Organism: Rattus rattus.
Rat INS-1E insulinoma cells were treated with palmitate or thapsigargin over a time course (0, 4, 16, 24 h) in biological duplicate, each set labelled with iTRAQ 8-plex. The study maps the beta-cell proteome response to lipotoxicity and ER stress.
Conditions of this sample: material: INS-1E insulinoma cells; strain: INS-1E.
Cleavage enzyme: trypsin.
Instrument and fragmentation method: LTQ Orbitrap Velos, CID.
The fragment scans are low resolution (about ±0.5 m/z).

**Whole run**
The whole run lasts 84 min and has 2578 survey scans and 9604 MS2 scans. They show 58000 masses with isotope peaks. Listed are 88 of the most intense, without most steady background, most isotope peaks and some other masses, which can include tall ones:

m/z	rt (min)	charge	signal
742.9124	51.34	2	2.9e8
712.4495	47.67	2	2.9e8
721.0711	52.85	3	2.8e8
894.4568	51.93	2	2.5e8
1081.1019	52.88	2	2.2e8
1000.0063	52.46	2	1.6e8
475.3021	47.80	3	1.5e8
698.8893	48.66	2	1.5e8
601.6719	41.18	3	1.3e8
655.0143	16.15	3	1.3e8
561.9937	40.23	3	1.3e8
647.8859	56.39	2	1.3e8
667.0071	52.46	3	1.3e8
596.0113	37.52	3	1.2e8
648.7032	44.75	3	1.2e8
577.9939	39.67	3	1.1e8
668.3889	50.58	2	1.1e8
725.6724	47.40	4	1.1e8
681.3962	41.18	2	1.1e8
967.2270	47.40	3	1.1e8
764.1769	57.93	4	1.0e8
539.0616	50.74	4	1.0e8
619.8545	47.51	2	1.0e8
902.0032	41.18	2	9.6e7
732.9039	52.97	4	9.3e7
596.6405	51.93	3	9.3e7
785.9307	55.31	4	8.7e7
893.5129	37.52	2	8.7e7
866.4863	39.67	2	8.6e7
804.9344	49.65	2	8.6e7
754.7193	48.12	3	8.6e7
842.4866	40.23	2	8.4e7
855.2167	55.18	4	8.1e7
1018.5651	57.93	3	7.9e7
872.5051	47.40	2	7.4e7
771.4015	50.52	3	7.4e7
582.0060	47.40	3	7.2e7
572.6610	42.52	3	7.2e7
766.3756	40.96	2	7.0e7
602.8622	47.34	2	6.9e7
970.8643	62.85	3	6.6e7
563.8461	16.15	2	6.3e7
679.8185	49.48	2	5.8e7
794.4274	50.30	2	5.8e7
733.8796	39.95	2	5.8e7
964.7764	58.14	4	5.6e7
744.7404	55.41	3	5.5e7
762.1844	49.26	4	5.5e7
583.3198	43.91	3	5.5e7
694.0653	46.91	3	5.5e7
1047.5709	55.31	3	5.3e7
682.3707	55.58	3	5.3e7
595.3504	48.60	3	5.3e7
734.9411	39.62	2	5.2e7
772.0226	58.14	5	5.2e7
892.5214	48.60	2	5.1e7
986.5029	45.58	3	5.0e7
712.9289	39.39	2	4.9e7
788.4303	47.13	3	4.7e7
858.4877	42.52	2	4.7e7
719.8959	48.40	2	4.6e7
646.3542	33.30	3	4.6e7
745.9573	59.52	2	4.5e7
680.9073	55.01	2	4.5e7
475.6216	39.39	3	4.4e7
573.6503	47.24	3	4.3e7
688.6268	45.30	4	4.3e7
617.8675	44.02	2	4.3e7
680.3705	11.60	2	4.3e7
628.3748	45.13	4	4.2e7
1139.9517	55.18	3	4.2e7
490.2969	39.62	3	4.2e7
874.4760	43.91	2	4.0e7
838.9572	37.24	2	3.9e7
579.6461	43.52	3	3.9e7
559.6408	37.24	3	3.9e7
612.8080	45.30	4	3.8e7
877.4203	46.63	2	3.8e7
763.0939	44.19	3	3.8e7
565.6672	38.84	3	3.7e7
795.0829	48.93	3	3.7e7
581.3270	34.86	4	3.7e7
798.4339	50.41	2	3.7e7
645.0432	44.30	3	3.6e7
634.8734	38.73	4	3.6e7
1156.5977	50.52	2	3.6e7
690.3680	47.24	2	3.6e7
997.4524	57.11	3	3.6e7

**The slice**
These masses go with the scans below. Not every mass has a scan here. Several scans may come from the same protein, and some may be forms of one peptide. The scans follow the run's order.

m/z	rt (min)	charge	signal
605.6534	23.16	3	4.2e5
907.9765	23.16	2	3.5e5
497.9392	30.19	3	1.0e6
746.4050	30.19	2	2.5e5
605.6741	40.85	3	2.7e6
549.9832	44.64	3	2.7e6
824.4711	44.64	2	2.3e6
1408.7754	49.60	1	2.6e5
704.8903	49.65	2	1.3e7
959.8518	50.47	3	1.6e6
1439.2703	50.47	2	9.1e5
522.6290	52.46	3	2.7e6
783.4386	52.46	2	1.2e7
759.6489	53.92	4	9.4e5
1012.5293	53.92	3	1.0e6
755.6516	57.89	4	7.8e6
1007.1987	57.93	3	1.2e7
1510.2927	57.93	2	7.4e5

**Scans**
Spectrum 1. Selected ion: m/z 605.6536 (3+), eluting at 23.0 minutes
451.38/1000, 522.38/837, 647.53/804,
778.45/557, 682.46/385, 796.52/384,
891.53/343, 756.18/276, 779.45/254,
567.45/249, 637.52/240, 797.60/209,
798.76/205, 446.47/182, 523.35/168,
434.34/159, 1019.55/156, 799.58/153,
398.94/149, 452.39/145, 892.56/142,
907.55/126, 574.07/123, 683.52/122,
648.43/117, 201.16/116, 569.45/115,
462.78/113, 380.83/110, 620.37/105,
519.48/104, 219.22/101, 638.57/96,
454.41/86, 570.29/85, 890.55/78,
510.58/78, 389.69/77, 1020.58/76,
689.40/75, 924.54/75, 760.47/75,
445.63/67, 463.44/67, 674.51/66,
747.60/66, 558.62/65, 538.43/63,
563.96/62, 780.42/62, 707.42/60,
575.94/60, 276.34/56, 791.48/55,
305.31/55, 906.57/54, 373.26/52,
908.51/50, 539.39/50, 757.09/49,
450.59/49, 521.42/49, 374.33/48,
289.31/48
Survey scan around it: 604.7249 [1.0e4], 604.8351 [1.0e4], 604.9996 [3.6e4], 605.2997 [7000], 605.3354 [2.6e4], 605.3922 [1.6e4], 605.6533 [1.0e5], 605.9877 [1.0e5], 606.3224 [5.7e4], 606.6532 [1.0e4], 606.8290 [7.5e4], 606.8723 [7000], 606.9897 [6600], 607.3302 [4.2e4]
What each peak is: b_5-H2O++ = 380.83, y_4++ = 398.94, b_1 = 434.34, b_6++ = 446.47, y_1 = 451.38, y_1 isotope = 452.39, y_5++ = 462.78, y_6++ = 519.48, y_2 = 522.38, y_2 isotope = 523.35, b_8++ = 567.45, b_3 = 620.37, b_9++ = 647.53, y_3 = 682.46, y_3 isotope = 683.52, b_4-H2O = 689.40, b_4 = 707.42, b_5-H2O = 760.47, b_5 = 778.45, y_4 = 796.52, y_4 isotope = 797.60, b_6 = 891.53, b_6 isotope = 892.56, y_5-NH3 = 907.55, y_5-NH3 isotope = 908.51, y_5 = 924.54, b_7 = 1019.55
Leading candidate: [iTRAQ8plex]-EGESALQNC[Carbamidomethyl]AK[iTRAQ8plex]
ID confidence: 99%
Competing matches: none
Source protein: NADH dehydrogenase [ubiquinone] 1 beta subcomplex subunit 10 (Ndufb10, A6HCX0, Rattus norvegicus)

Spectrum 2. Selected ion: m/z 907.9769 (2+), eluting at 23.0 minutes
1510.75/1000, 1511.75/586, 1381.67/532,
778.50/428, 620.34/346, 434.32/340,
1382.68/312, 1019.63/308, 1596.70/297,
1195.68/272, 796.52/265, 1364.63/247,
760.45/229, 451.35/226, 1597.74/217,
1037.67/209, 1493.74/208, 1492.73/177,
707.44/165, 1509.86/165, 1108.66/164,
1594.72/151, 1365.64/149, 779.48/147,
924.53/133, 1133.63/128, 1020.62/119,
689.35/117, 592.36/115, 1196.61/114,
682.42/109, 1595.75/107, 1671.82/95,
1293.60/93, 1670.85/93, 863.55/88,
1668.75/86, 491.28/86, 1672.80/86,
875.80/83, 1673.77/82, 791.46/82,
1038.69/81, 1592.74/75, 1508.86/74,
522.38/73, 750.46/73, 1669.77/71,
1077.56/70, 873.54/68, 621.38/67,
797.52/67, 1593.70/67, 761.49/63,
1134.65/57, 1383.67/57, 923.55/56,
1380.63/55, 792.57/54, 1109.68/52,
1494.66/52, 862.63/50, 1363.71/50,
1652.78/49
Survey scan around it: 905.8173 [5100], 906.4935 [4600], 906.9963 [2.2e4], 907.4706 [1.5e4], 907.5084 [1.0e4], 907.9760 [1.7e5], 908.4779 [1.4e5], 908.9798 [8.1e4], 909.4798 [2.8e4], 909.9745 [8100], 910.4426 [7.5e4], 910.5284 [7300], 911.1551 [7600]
Same neutral mass as scan 1, at another charge and at about the same time. Shared peaks include that scan's b_3, b_4, b_7, y_1, y_2, y_3, y_4 and y_5.
What each peak is: b_1 = 434.32, y_1 = 451.35, b_2 = 491.28, y_2 = 522.38, a_3 = 592.36, b_3 = 620.34, b_3 isotope = 621.38, y_3 = 682.42, b_4-H2O = 689.35, b_4 = 707.44, a_5 = 750.46, b_5-H2O = 760.45, b_5-H2O isotope = 761.49, b_5 or y_4-H2O = 778.50, y_4 = 796.52, y_4 isotope = 797.52, a_6 = 863.55, b_6-H2O = 873.54, y_5 = 924.53, b_7 = 1019.63, y_6 = 1037.67, y_6 isotope = 1038.69, y_7 = 1108.66, y_7 isotope = 1109.68, b_8 = 1133.63, b_8 isotope = 1134.65, y_8 = 1195.68, y_8 isotope = 1196.61, b_9 = 1293.60, y_10-H2O = 1363.71, b_10 = 1364.63, b_10 isotope = 1365.64, y_10 = 1381.67, y_10 isotope = 1382.68
Leading candidate: [iTRAQ8plex]-EGESALQNC[Carbamidomethyl]AK[iTRAQ8plex]
ID confidence: 99%
Competing matches: none
Source protein: NADH dehydrogenase [ubiquinone] 1 beta subcomplex subunit 10 (Ndufb10, A6HCX0, Rattus norvegicus)

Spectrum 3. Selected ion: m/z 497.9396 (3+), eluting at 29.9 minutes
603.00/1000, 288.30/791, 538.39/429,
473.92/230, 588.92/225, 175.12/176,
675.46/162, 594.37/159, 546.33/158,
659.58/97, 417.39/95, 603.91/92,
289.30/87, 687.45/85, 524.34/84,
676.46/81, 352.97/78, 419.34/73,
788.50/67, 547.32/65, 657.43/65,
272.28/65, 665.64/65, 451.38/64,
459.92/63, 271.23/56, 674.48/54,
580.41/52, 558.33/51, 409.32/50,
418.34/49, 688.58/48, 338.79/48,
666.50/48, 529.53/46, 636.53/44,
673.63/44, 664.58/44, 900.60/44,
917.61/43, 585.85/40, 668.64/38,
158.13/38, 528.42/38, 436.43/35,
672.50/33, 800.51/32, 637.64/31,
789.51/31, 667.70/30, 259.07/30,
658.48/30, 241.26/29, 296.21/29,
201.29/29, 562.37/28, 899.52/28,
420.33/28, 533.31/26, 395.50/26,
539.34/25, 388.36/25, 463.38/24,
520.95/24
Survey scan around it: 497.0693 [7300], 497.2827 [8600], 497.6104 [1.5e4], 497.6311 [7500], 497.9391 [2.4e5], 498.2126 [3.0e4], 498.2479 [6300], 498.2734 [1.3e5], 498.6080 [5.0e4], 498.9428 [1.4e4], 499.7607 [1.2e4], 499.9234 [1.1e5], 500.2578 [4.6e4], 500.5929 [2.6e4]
What each peak is: y_1-NH3 = 158.13, y_1 = 175.12, y_2-NH3 = 271.23, y_2 = 288.30, b_4++ = 409.32, y_3 = 417.39, b_1 = 419.34, b_1 isotope = 420.33, b_5++ = 473.92, b_6++ = 538.39, y_4 = 546.33, y_4 isotope = 547.32, b_7++ = 603.00, b_8++ = 659.58, y_5 = 675.46, b_3-NH3 = 687.45, b_3-NH3 isotope = 688.58, y_6 = 788.50, y_6 isotope = 789.51, y_7 = 917.61
Leading candidate: [iTRAQ8plex]-NRELEEELR
ID confidence: 99%
Competing matches: none
Source protein: C-Jun-amino-terminal kinase-interacting protein 4 (Spag9, A0A0G2K6E8, Rattus norvegicus)

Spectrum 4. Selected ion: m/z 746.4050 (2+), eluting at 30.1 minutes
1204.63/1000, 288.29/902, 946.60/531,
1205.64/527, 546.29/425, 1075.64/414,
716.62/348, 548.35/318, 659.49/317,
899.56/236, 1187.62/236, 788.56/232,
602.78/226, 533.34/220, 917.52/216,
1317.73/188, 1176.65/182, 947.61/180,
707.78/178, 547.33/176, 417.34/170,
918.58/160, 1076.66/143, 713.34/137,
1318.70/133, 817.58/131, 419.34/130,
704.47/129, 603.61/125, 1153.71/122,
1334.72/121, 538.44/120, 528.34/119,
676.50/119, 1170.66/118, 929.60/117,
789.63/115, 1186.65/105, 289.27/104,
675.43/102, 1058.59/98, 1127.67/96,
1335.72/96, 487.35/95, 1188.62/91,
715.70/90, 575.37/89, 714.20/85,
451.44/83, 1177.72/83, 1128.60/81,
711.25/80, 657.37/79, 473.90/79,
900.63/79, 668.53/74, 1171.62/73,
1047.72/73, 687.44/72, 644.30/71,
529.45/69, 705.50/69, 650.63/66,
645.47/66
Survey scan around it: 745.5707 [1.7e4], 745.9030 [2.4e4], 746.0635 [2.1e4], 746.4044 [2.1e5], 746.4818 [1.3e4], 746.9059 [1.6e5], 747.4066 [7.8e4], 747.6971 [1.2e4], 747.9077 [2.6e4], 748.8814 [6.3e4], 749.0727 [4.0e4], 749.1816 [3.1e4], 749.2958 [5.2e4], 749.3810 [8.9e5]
The same neutral mass as scan 3, in a different charge state and at about the same time. The peaks in common include that scan's b_6++, b_8++, y_2, y_3, y_4, y_5, y_6 and y_7.
What each peak is: y_2 = 288.29, y_3 = 417.34, b_1 = 419.34, b_5++ = 473.90, y_4-H2O or y_8-H2O++ = 528.34, b_6++ = 538.44, y_4 = 546.29, b_2 = 575.37, y_5-H2O = 657.37, b_8++ = 659.49, y_5 = 675.43, a_3 = 676.50, b_3-NH3 = 687.44, b_3 = 704.47, b_3 isotope = 705.50, y_6 = 788.56, y_6 isotope = 789.63, b_4 = 817.58, y_7-H2O = 899.56, y_7-H2O isotope = 900.63, y_7 = 917.52, y_7 isotope = 918.58, b_5-NH3 = 929.60, b_5 = 946.60, b_5 isotope = 947.61, a_6 = 1047.72, b_6-NH3 = 1058.59, b_6 = 1075.64, b_6 isotope = 1076.66, a_7 = 1176.65, b_7-H2O = 1186.65, b_7-NH3 = 1187.62, b_7-NH3 isotope = 1188.62, b_7 = 1204.63, b_7 isotope = 1205.64, b_8 = 1317.73, b_8 isotope = 1318.70
Leading candidate: [iTRAQ8plex]-NRELEEELR
ID confidence: 99%
Competing matches: none
Source protein: C-Jun-amino-terminal kinase-interacting protein 4 (Spag9, A0A0G2K6E8, Rattus norvegicus)

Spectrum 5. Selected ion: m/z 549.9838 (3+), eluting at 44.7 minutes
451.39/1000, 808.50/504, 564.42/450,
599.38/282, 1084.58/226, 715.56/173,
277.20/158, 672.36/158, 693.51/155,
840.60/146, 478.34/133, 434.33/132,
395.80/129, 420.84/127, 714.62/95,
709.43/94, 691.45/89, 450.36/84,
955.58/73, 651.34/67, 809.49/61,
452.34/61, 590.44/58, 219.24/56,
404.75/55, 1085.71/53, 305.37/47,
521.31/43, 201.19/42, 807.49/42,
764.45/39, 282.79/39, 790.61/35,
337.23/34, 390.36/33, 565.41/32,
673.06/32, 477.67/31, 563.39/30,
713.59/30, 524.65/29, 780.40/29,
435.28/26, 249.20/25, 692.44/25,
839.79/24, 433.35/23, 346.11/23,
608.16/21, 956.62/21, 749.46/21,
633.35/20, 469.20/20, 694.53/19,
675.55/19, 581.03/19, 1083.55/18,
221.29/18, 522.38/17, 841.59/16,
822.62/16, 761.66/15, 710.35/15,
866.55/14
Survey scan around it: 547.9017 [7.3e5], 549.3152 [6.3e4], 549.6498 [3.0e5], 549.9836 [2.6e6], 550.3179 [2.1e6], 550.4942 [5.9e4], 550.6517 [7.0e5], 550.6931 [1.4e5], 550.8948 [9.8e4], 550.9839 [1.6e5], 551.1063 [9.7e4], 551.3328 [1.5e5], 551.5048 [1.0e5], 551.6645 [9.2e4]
What each peak is: y_2++ = 282.79, b_5-H2O++ = 395.80, b_5++ = 404.75, y_4++ = 420.84, y_1-H2O = 433.35, b_1 = 434.33, b_1 isotope = 435.28, y_1 = 451.39, y_1 isotope = 452.34, b_6++ = 478.34, b_2 = 521.31, b_2 isotope = 522.38, y_2 = 564.42, y_2 isotope = 565.41, y_8++ = 608.16, b_4-H2O = 691.45, b_4-H2O isotope = 692.44, y_3 = 693.51, y_3 isotope = 694.53, b_4 = 709.43, b_4 isotope = 710.35, b_5 = 808.50, b_5 isotope = 809.49, y_4 = 840.60, y_4 isotope = 841.59, b_6 = 955.58, b_6 isotope = 956.62, b_7 = 1084.58, b_7 isotope = 1085.71
Leading candidate: [iTRAQ8plex]-ESSTVFELK[iTRAQ8plex]
ID confidence: 99%
Competing matches: none
Source protein: Elongin-B (Elob, P62870, Rattus norvegicus)

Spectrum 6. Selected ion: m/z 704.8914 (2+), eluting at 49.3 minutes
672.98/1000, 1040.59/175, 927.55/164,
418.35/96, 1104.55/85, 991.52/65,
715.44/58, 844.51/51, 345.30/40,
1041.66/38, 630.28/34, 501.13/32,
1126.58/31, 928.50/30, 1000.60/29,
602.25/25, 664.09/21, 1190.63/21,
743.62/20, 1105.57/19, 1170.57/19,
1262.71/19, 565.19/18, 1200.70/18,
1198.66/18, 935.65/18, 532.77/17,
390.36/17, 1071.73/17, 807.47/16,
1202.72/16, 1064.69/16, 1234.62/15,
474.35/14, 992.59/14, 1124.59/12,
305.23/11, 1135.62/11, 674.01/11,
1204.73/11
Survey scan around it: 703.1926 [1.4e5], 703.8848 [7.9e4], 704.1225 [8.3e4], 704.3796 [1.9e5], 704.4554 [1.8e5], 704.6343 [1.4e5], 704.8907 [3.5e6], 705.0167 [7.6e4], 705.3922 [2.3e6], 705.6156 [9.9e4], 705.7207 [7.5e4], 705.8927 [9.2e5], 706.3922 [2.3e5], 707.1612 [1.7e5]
What each peak is: y_3 = 345.30, b_1 = 418.35, y_5 = 602.25, y_6 = 715.44, b_4 = 807.47, y_7 = 844.51, y_8 = 991.52, y_8 isotope = 992.59, b_7 = 1135.62
Leading candidate: [iTRAQ8plex]-LM[Oxidation]ELQEAVR
ID confidence: 90%
Competing matches: none
Source protein: C-Jun-amino-terminal kinase-interacting protein 4 (Spag9, A0A0G2K6E8, Rattus norvegicus)

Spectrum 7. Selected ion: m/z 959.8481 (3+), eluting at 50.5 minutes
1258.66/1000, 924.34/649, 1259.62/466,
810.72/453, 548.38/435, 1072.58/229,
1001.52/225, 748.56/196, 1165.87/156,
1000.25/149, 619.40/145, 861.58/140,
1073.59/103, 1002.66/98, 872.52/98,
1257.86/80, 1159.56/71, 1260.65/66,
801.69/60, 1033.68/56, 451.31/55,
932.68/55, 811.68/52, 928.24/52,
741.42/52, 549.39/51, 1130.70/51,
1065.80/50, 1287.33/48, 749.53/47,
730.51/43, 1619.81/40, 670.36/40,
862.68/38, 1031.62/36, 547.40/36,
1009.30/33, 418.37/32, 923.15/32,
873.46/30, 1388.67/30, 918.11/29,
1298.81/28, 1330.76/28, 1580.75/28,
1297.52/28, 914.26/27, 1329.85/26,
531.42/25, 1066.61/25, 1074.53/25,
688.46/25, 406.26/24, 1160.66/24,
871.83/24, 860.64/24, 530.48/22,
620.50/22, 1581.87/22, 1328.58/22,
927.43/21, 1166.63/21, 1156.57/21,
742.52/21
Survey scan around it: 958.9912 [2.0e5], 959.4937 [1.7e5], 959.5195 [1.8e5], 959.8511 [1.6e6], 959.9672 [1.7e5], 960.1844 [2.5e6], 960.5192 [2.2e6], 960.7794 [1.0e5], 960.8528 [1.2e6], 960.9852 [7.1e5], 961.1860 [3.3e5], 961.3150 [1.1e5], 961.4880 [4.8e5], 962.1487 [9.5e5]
What each peak is: b_1 = 418.37, y_1 = 451.31, y_2-H2O = 530.48, y_2-NH3 = 531.42, y_2 = 548.38, y_2 isotope = 549.39, y_3 = 619.40, y_3 isotope = 620.50, y_4-H2O = 730.51, y_4 = 748.56, y_4 isotope = 749.53, y_13++ = 810.72, y_5 = 861.58, y_5 isotope = 862.68, b_14++ = 923.15, y_15++ = 924.34, y_6 = 932.68, b_16-H2O++ = 1000.25, b_6 = 1031.62, y_7 = 1033.68, b_19-H2O++ = 1156.57, b_7 = 1159.56, b_7 isotope = 1160.66, b_19++ = 1165.87, b_8 = 1258.66, b_8 isotope = 1259.62, b_12 = 1580.75, b_12 isotope = 1581.87
Leading candidate: [iTRAQ8plex]-LYTEGYQVPPGATYTAIEAPK[iTRAQ8plex]
ID confidence: 99%
Competing matches: none
Source protein: NADH dehydrogenase [ubiquinone] iron-sulfur protein 2, mitochondrial (Ndufs2, Q641Y2, Rattus norvegicus)

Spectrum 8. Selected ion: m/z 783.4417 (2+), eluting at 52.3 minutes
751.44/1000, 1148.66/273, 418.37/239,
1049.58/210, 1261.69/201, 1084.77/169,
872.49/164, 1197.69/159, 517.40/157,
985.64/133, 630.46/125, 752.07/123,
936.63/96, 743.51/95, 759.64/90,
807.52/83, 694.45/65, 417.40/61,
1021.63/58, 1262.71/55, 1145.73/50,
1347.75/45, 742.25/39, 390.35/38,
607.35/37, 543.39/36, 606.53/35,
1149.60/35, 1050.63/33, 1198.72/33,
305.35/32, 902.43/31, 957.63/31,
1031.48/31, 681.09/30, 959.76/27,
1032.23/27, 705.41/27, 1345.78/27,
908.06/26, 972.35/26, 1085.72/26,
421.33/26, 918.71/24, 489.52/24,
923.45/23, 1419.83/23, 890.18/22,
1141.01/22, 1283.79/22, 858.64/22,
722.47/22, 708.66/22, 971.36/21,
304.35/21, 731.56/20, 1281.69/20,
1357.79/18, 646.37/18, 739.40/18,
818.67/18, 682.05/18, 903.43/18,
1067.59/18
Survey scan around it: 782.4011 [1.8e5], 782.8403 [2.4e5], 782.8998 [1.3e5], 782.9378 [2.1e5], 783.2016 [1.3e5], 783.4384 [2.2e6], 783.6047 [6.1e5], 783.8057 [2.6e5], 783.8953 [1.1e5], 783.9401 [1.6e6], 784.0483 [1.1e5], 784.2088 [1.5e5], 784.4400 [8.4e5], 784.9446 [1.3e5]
What each peak is: y_5++ = 304.35, a_1 = 390.35, b_1 = 418.37, y_3 = 421.33, a_2 = 489.52, b_2 = 517.40, y_5 = 607.35, b_3 = 630.46, y_6 = 694.45, a_4 = 731.56, b_4 = 759.64, y_7 = 807.52, b_5 = 872.49, y_8 = 936.63, b_6 = 959.76, y_9 = 1049.58, y_9 isotope = 1050.63, b_8 = 1145.73, y_10 = 1148.66, y_10 isotope = 1149.60
Leading candidate: [iTRAQ8plex]-LVLELSGEM[Oxidation]VR
ID confidence: 99%
Competing matches: none
Source protein: NADH dehydrogenase [ubiquinone] iron-sulfur protein 2, mitochondrial (Ndufs2, Q641Y2, Rattus norvegicus)

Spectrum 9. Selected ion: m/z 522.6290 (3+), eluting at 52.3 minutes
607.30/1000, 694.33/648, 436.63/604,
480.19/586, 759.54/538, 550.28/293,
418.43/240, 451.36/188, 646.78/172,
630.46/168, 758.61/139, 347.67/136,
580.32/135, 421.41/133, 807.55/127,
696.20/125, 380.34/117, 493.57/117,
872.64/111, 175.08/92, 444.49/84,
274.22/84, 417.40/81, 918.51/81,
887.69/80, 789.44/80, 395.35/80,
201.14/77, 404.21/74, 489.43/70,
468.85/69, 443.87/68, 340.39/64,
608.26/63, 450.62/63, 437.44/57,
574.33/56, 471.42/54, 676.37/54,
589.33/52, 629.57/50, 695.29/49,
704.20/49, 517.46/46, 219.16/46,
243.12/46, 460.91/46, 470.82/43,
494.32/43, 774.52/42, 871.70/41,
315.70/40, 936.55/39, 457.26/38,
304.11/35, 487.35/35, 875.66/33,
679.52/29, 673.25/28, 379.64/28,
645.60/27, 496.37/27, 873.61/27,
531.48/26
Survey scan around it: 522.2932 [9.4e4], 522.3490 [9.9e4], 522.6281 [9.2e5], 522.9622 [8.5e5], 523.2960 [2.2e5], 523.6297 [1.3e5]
The same neutral mass as scan 8, in a different charge state and at about the same time. Recurring here: scan 8's b_4, b_5, y_3, y_5, y_5++, y_6, y_7 and y_8.
What each peak is: y_1 = 175.08, y_2 = 274.22, y_5++ = 304.11, y_6++ = 347.67, b_4++ = 380.34, b_1 = 418.43, y_3 = 421.41, b_5++ = 436.63, y_8++ = 468.85, b_6++ = 480.19, a_2 = 489.43, b_2 = 517.46, y_4 = 550.28, y_5-H2O = 589.33, y_5 = 607.30, y_5 isotope = 608.26, b_3 = 630.46, b_9++ = 646.78, y_6-H2O = 676.37, y_6 = 694.33, y_6 isotope = 695.29, b_4 = 759.54, y_7-H2O = 789.44, y_7 = 807.55, b_5 = 872.64, b_5 isotope = 873.61, y_8-H2O = 918.51, y_8 = 936.55
Leading candidate: [iTRAQ8plex]-LVLELSGEM[Oxidation]VR
ID confidence: 90%
Competing matches: none
Source protein: NADH dehydrogenase [ubiquinone] iron-sulfur protein 2, mitochondrial (Ndufs2, Q641Y2, Rattus norvegicus)

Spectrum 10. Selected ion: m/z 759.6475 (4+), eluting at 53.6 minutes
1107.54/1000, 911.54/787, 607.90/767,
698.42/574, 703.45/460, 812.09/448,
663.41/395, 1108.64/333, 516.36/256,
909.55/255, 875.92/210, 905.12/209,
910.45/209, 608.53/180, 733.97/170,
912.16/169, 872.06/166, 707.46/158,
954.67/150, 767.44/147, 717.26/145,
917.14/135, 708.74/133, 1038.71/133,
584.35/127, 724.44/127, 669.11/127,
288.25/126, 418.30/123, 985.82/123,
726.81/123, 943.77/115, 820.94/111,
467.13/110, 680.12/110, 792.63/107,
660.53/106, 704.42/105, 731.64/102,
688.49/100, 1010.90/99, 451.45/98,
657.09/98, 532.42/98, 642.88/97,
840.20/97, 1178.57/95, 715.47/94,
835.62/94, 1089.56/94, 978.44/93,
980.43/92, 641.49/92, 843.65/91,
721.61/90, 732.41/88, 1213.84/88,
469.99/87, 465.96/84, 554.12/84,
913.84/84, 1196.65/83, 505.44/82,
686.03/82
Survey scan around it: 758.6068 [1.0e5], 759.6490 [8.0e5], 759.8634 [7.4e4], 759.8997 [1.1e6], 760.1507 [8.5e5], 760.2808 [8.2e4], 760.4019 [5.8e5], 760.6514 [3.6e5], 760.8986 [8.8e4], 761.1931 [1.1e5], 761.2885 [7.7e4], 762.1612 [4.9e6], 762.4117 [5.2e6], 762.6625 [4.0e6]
What each peak is: y_2 = 288.25, b_1 = 418.30, y_4 = 516.36, y_9++ = 607.90, y_5 = 663.41, b_7++ or y_11-H2O++ = 698.42, b_4 = 703.45, b_4 isotope = 704.42, y_11++ = 707.46, b_9++ or y_13-H2O++ = 812.09, y_13++ = 820.94, b_10++ = 875.92, b_11++ = 911.54
Leading candidate: [iTRAQ8plex]-IIGDPYK[iTRAQ8plex]VQQAC[Carbamidomethyl]EM[Dioxidation]VM[Oxidation]DILR
ID confidence: 90%
Competing matches: none
Source protein: Far upstream element-binding protein 2 (Khsrp, Q99PF5, Rattus norvegicus)

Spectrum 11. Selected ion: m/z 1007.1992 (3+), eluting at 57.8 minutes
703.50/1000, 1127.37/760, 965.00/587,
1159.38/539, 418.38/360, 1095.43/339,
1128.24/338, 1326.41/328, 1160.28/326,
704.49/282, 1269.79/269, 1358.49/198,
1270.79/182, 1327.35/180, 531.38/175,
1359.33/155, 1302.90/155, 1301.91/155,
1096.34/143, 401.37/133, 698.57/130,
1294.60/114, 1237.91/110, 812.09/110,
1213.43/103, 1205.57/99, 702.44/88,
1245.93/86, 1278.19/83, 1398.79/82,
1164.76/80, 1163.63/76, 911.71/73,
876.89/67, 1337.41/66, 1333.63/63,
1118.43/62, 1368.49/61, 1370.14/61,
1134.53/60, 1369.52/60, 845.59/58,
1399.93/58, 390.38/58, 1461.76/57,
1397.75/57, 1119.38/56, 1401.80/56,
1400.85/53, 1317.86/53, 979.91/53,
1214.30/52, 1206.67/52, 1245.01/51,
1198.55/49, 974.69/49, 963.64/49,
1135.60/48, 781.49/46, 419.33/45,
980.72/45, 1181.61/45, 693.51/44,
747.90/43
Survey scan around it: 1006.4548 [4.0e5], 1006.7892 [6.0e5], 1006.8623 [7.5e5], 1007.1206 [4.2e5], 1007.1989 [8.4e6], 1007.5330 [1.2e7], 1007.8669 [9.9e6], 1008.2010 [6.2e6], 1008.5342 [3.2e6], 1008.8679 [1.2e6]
Relative to scan 10, this peptide measures about 15.99 Da lighter. The peaks in common include that scan's b_1, b_4 and b_11++.
What each peak is: a_1 = 390.38, y_3 = 401.37, b_1 = 418.38, b_1 isotope = 419.33, b_2 = 531.38, b_7++ = 698.57, b_4 = 703.50, b_4 isotope = 704.49, b_9++ = 812.09, b_11++ = 911.71, b_6 = 963.64, y_16++ = 1159.38, y_9-NH3 = 1181.61, y_9 = 1198.55, y_19++ = 1301.91, y_11 = 1397.75
Leading candidate: [iTRAQ8plex]-IIGDPYK[iTRAQ8plex]VQQAC[Carbamidomethyl]EM[Oxidation]VM[Oxidation]DILR
ID confidence: 99%
Competing matches: none
Source protein: Far upstream element-binding protein 2 (Khsrp, Q99PF5, Rattus norvegicus)

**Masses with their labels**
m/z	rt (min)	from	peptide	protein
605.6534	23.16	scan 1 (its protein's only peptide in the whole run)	[iTRAQ8plex]-EGESALQNC[Carbamidomethyl]AK[iTRAQ8plex]	Ndufb10 (rests on one peptide)
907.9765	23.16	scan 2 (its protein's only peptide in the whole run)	[iTRAQ8plex]-EGESALQNC[Carbamidomethyl]AK[iTRAQ8plex]	Ndufb10 (rests on one peptide)
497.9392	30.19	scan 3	[iTRAQ8plex]-NRELEEELR	Spag9
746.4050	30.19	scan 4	[iTRAQ8plex]-NRELEEELR	Spag9
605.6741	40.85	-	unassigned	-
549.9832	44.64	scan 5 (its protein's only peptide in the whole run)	[iTRAQ8plex]-ESSTVFELK[iTRAQ8plex]	Elob (rests on one peptide)
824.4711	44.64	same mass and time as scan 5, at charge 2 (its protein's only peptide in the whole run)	[iTRAQ8plex]-ESSTVFELK[iTRAQ8plex]	Elob (rests on one peptide)
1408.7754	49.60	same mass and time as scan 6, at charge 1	[iTRAQ8plex]-LM[Oxidation]ELQEAVR	Spag9
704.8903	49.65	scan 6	[iTRAQ8plex]-LM[Oxidation]ELQEAVR	Spag9
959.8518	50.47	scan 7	[iTRAQ8plex]-LYTEGYQVPPGATYTAIEAPK[iTRAQ8plex]	Ndufs2
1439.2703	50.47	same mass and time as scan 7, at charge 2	[iTRAQ8plex]-LYTEGYQVPPGATYTAIEAPK[iTRAQ8plex]	Ndufs2
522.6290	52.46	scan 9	[iTRAQ8plex]-LVLELSGEM[Oxidation]VR	Ndufs2
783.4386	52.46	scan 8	[iTRAQ8plex]-LVLELSGEM[Oxidation]VR	Ndufs2
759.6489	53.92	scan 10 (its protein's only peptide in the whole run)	[iTRAQ8plex]-IIGDPYK[iTRAQ8plex]VQQAC[Carbamidomethyl]EM[Dioxidation]VM[Oxidation]DILR	Khsrp (rests on one peptide)
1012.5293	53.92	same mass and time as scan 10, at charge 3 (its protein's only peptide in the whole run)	[iTRAQ8plex]-IIGDPYK[iTRAQ8plex]VQQAC[Carbamidomethyl]EM[Dioxidation]VM[Oxidation]DILR	Khsrp (rests on one peptide)
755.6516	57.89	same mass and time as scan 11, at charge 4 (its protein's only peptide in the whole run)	[iTRAQ8plex]-IIGDPYK[iTRAQ8plex]VQQAC[Carbamidomethyl]EM[Oxidation]VM[Oxidation]DILR	Khsrp (rests on one peptide)
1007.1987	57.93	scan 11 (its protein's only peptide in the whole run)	[iTRAQ8plex]-IIGDPYK[iTRAQ8plex]VQQAC[Carbamidomethyl]EM[Oxidation]VM[Oxidation]DILR	Khsrp (rests on one peptide)
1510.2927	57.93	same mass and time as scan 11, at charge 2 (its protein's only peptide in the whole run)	[iTRAQ8plex]-IIGDPYK[iTRAQ8plex]VQQAC[Carbamidomethyl]EM[Oxidation]VM[Oxidation]DILR	Khsrp (rests on one peptide)

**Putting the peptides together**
- Scans 3, 4 and 6: 2 peptides of C-Jun-amino-terminal kinase-interacting protein 4 (Spag9, A0A0G2K6E8, Rattus norvegicus). These scans cover residues 470-478 and 526-534 of its 1352 residues.
- Scans 7, 8 and 9: 2 peptides of NADH dehydrogenase [ubiquinone] iron-sulfur protein 2, mitochondrial (Ndufs2, Q641Y2, Rattus norvegicus). These scans cover residues 97-107 and 384-404 of its 463 residues.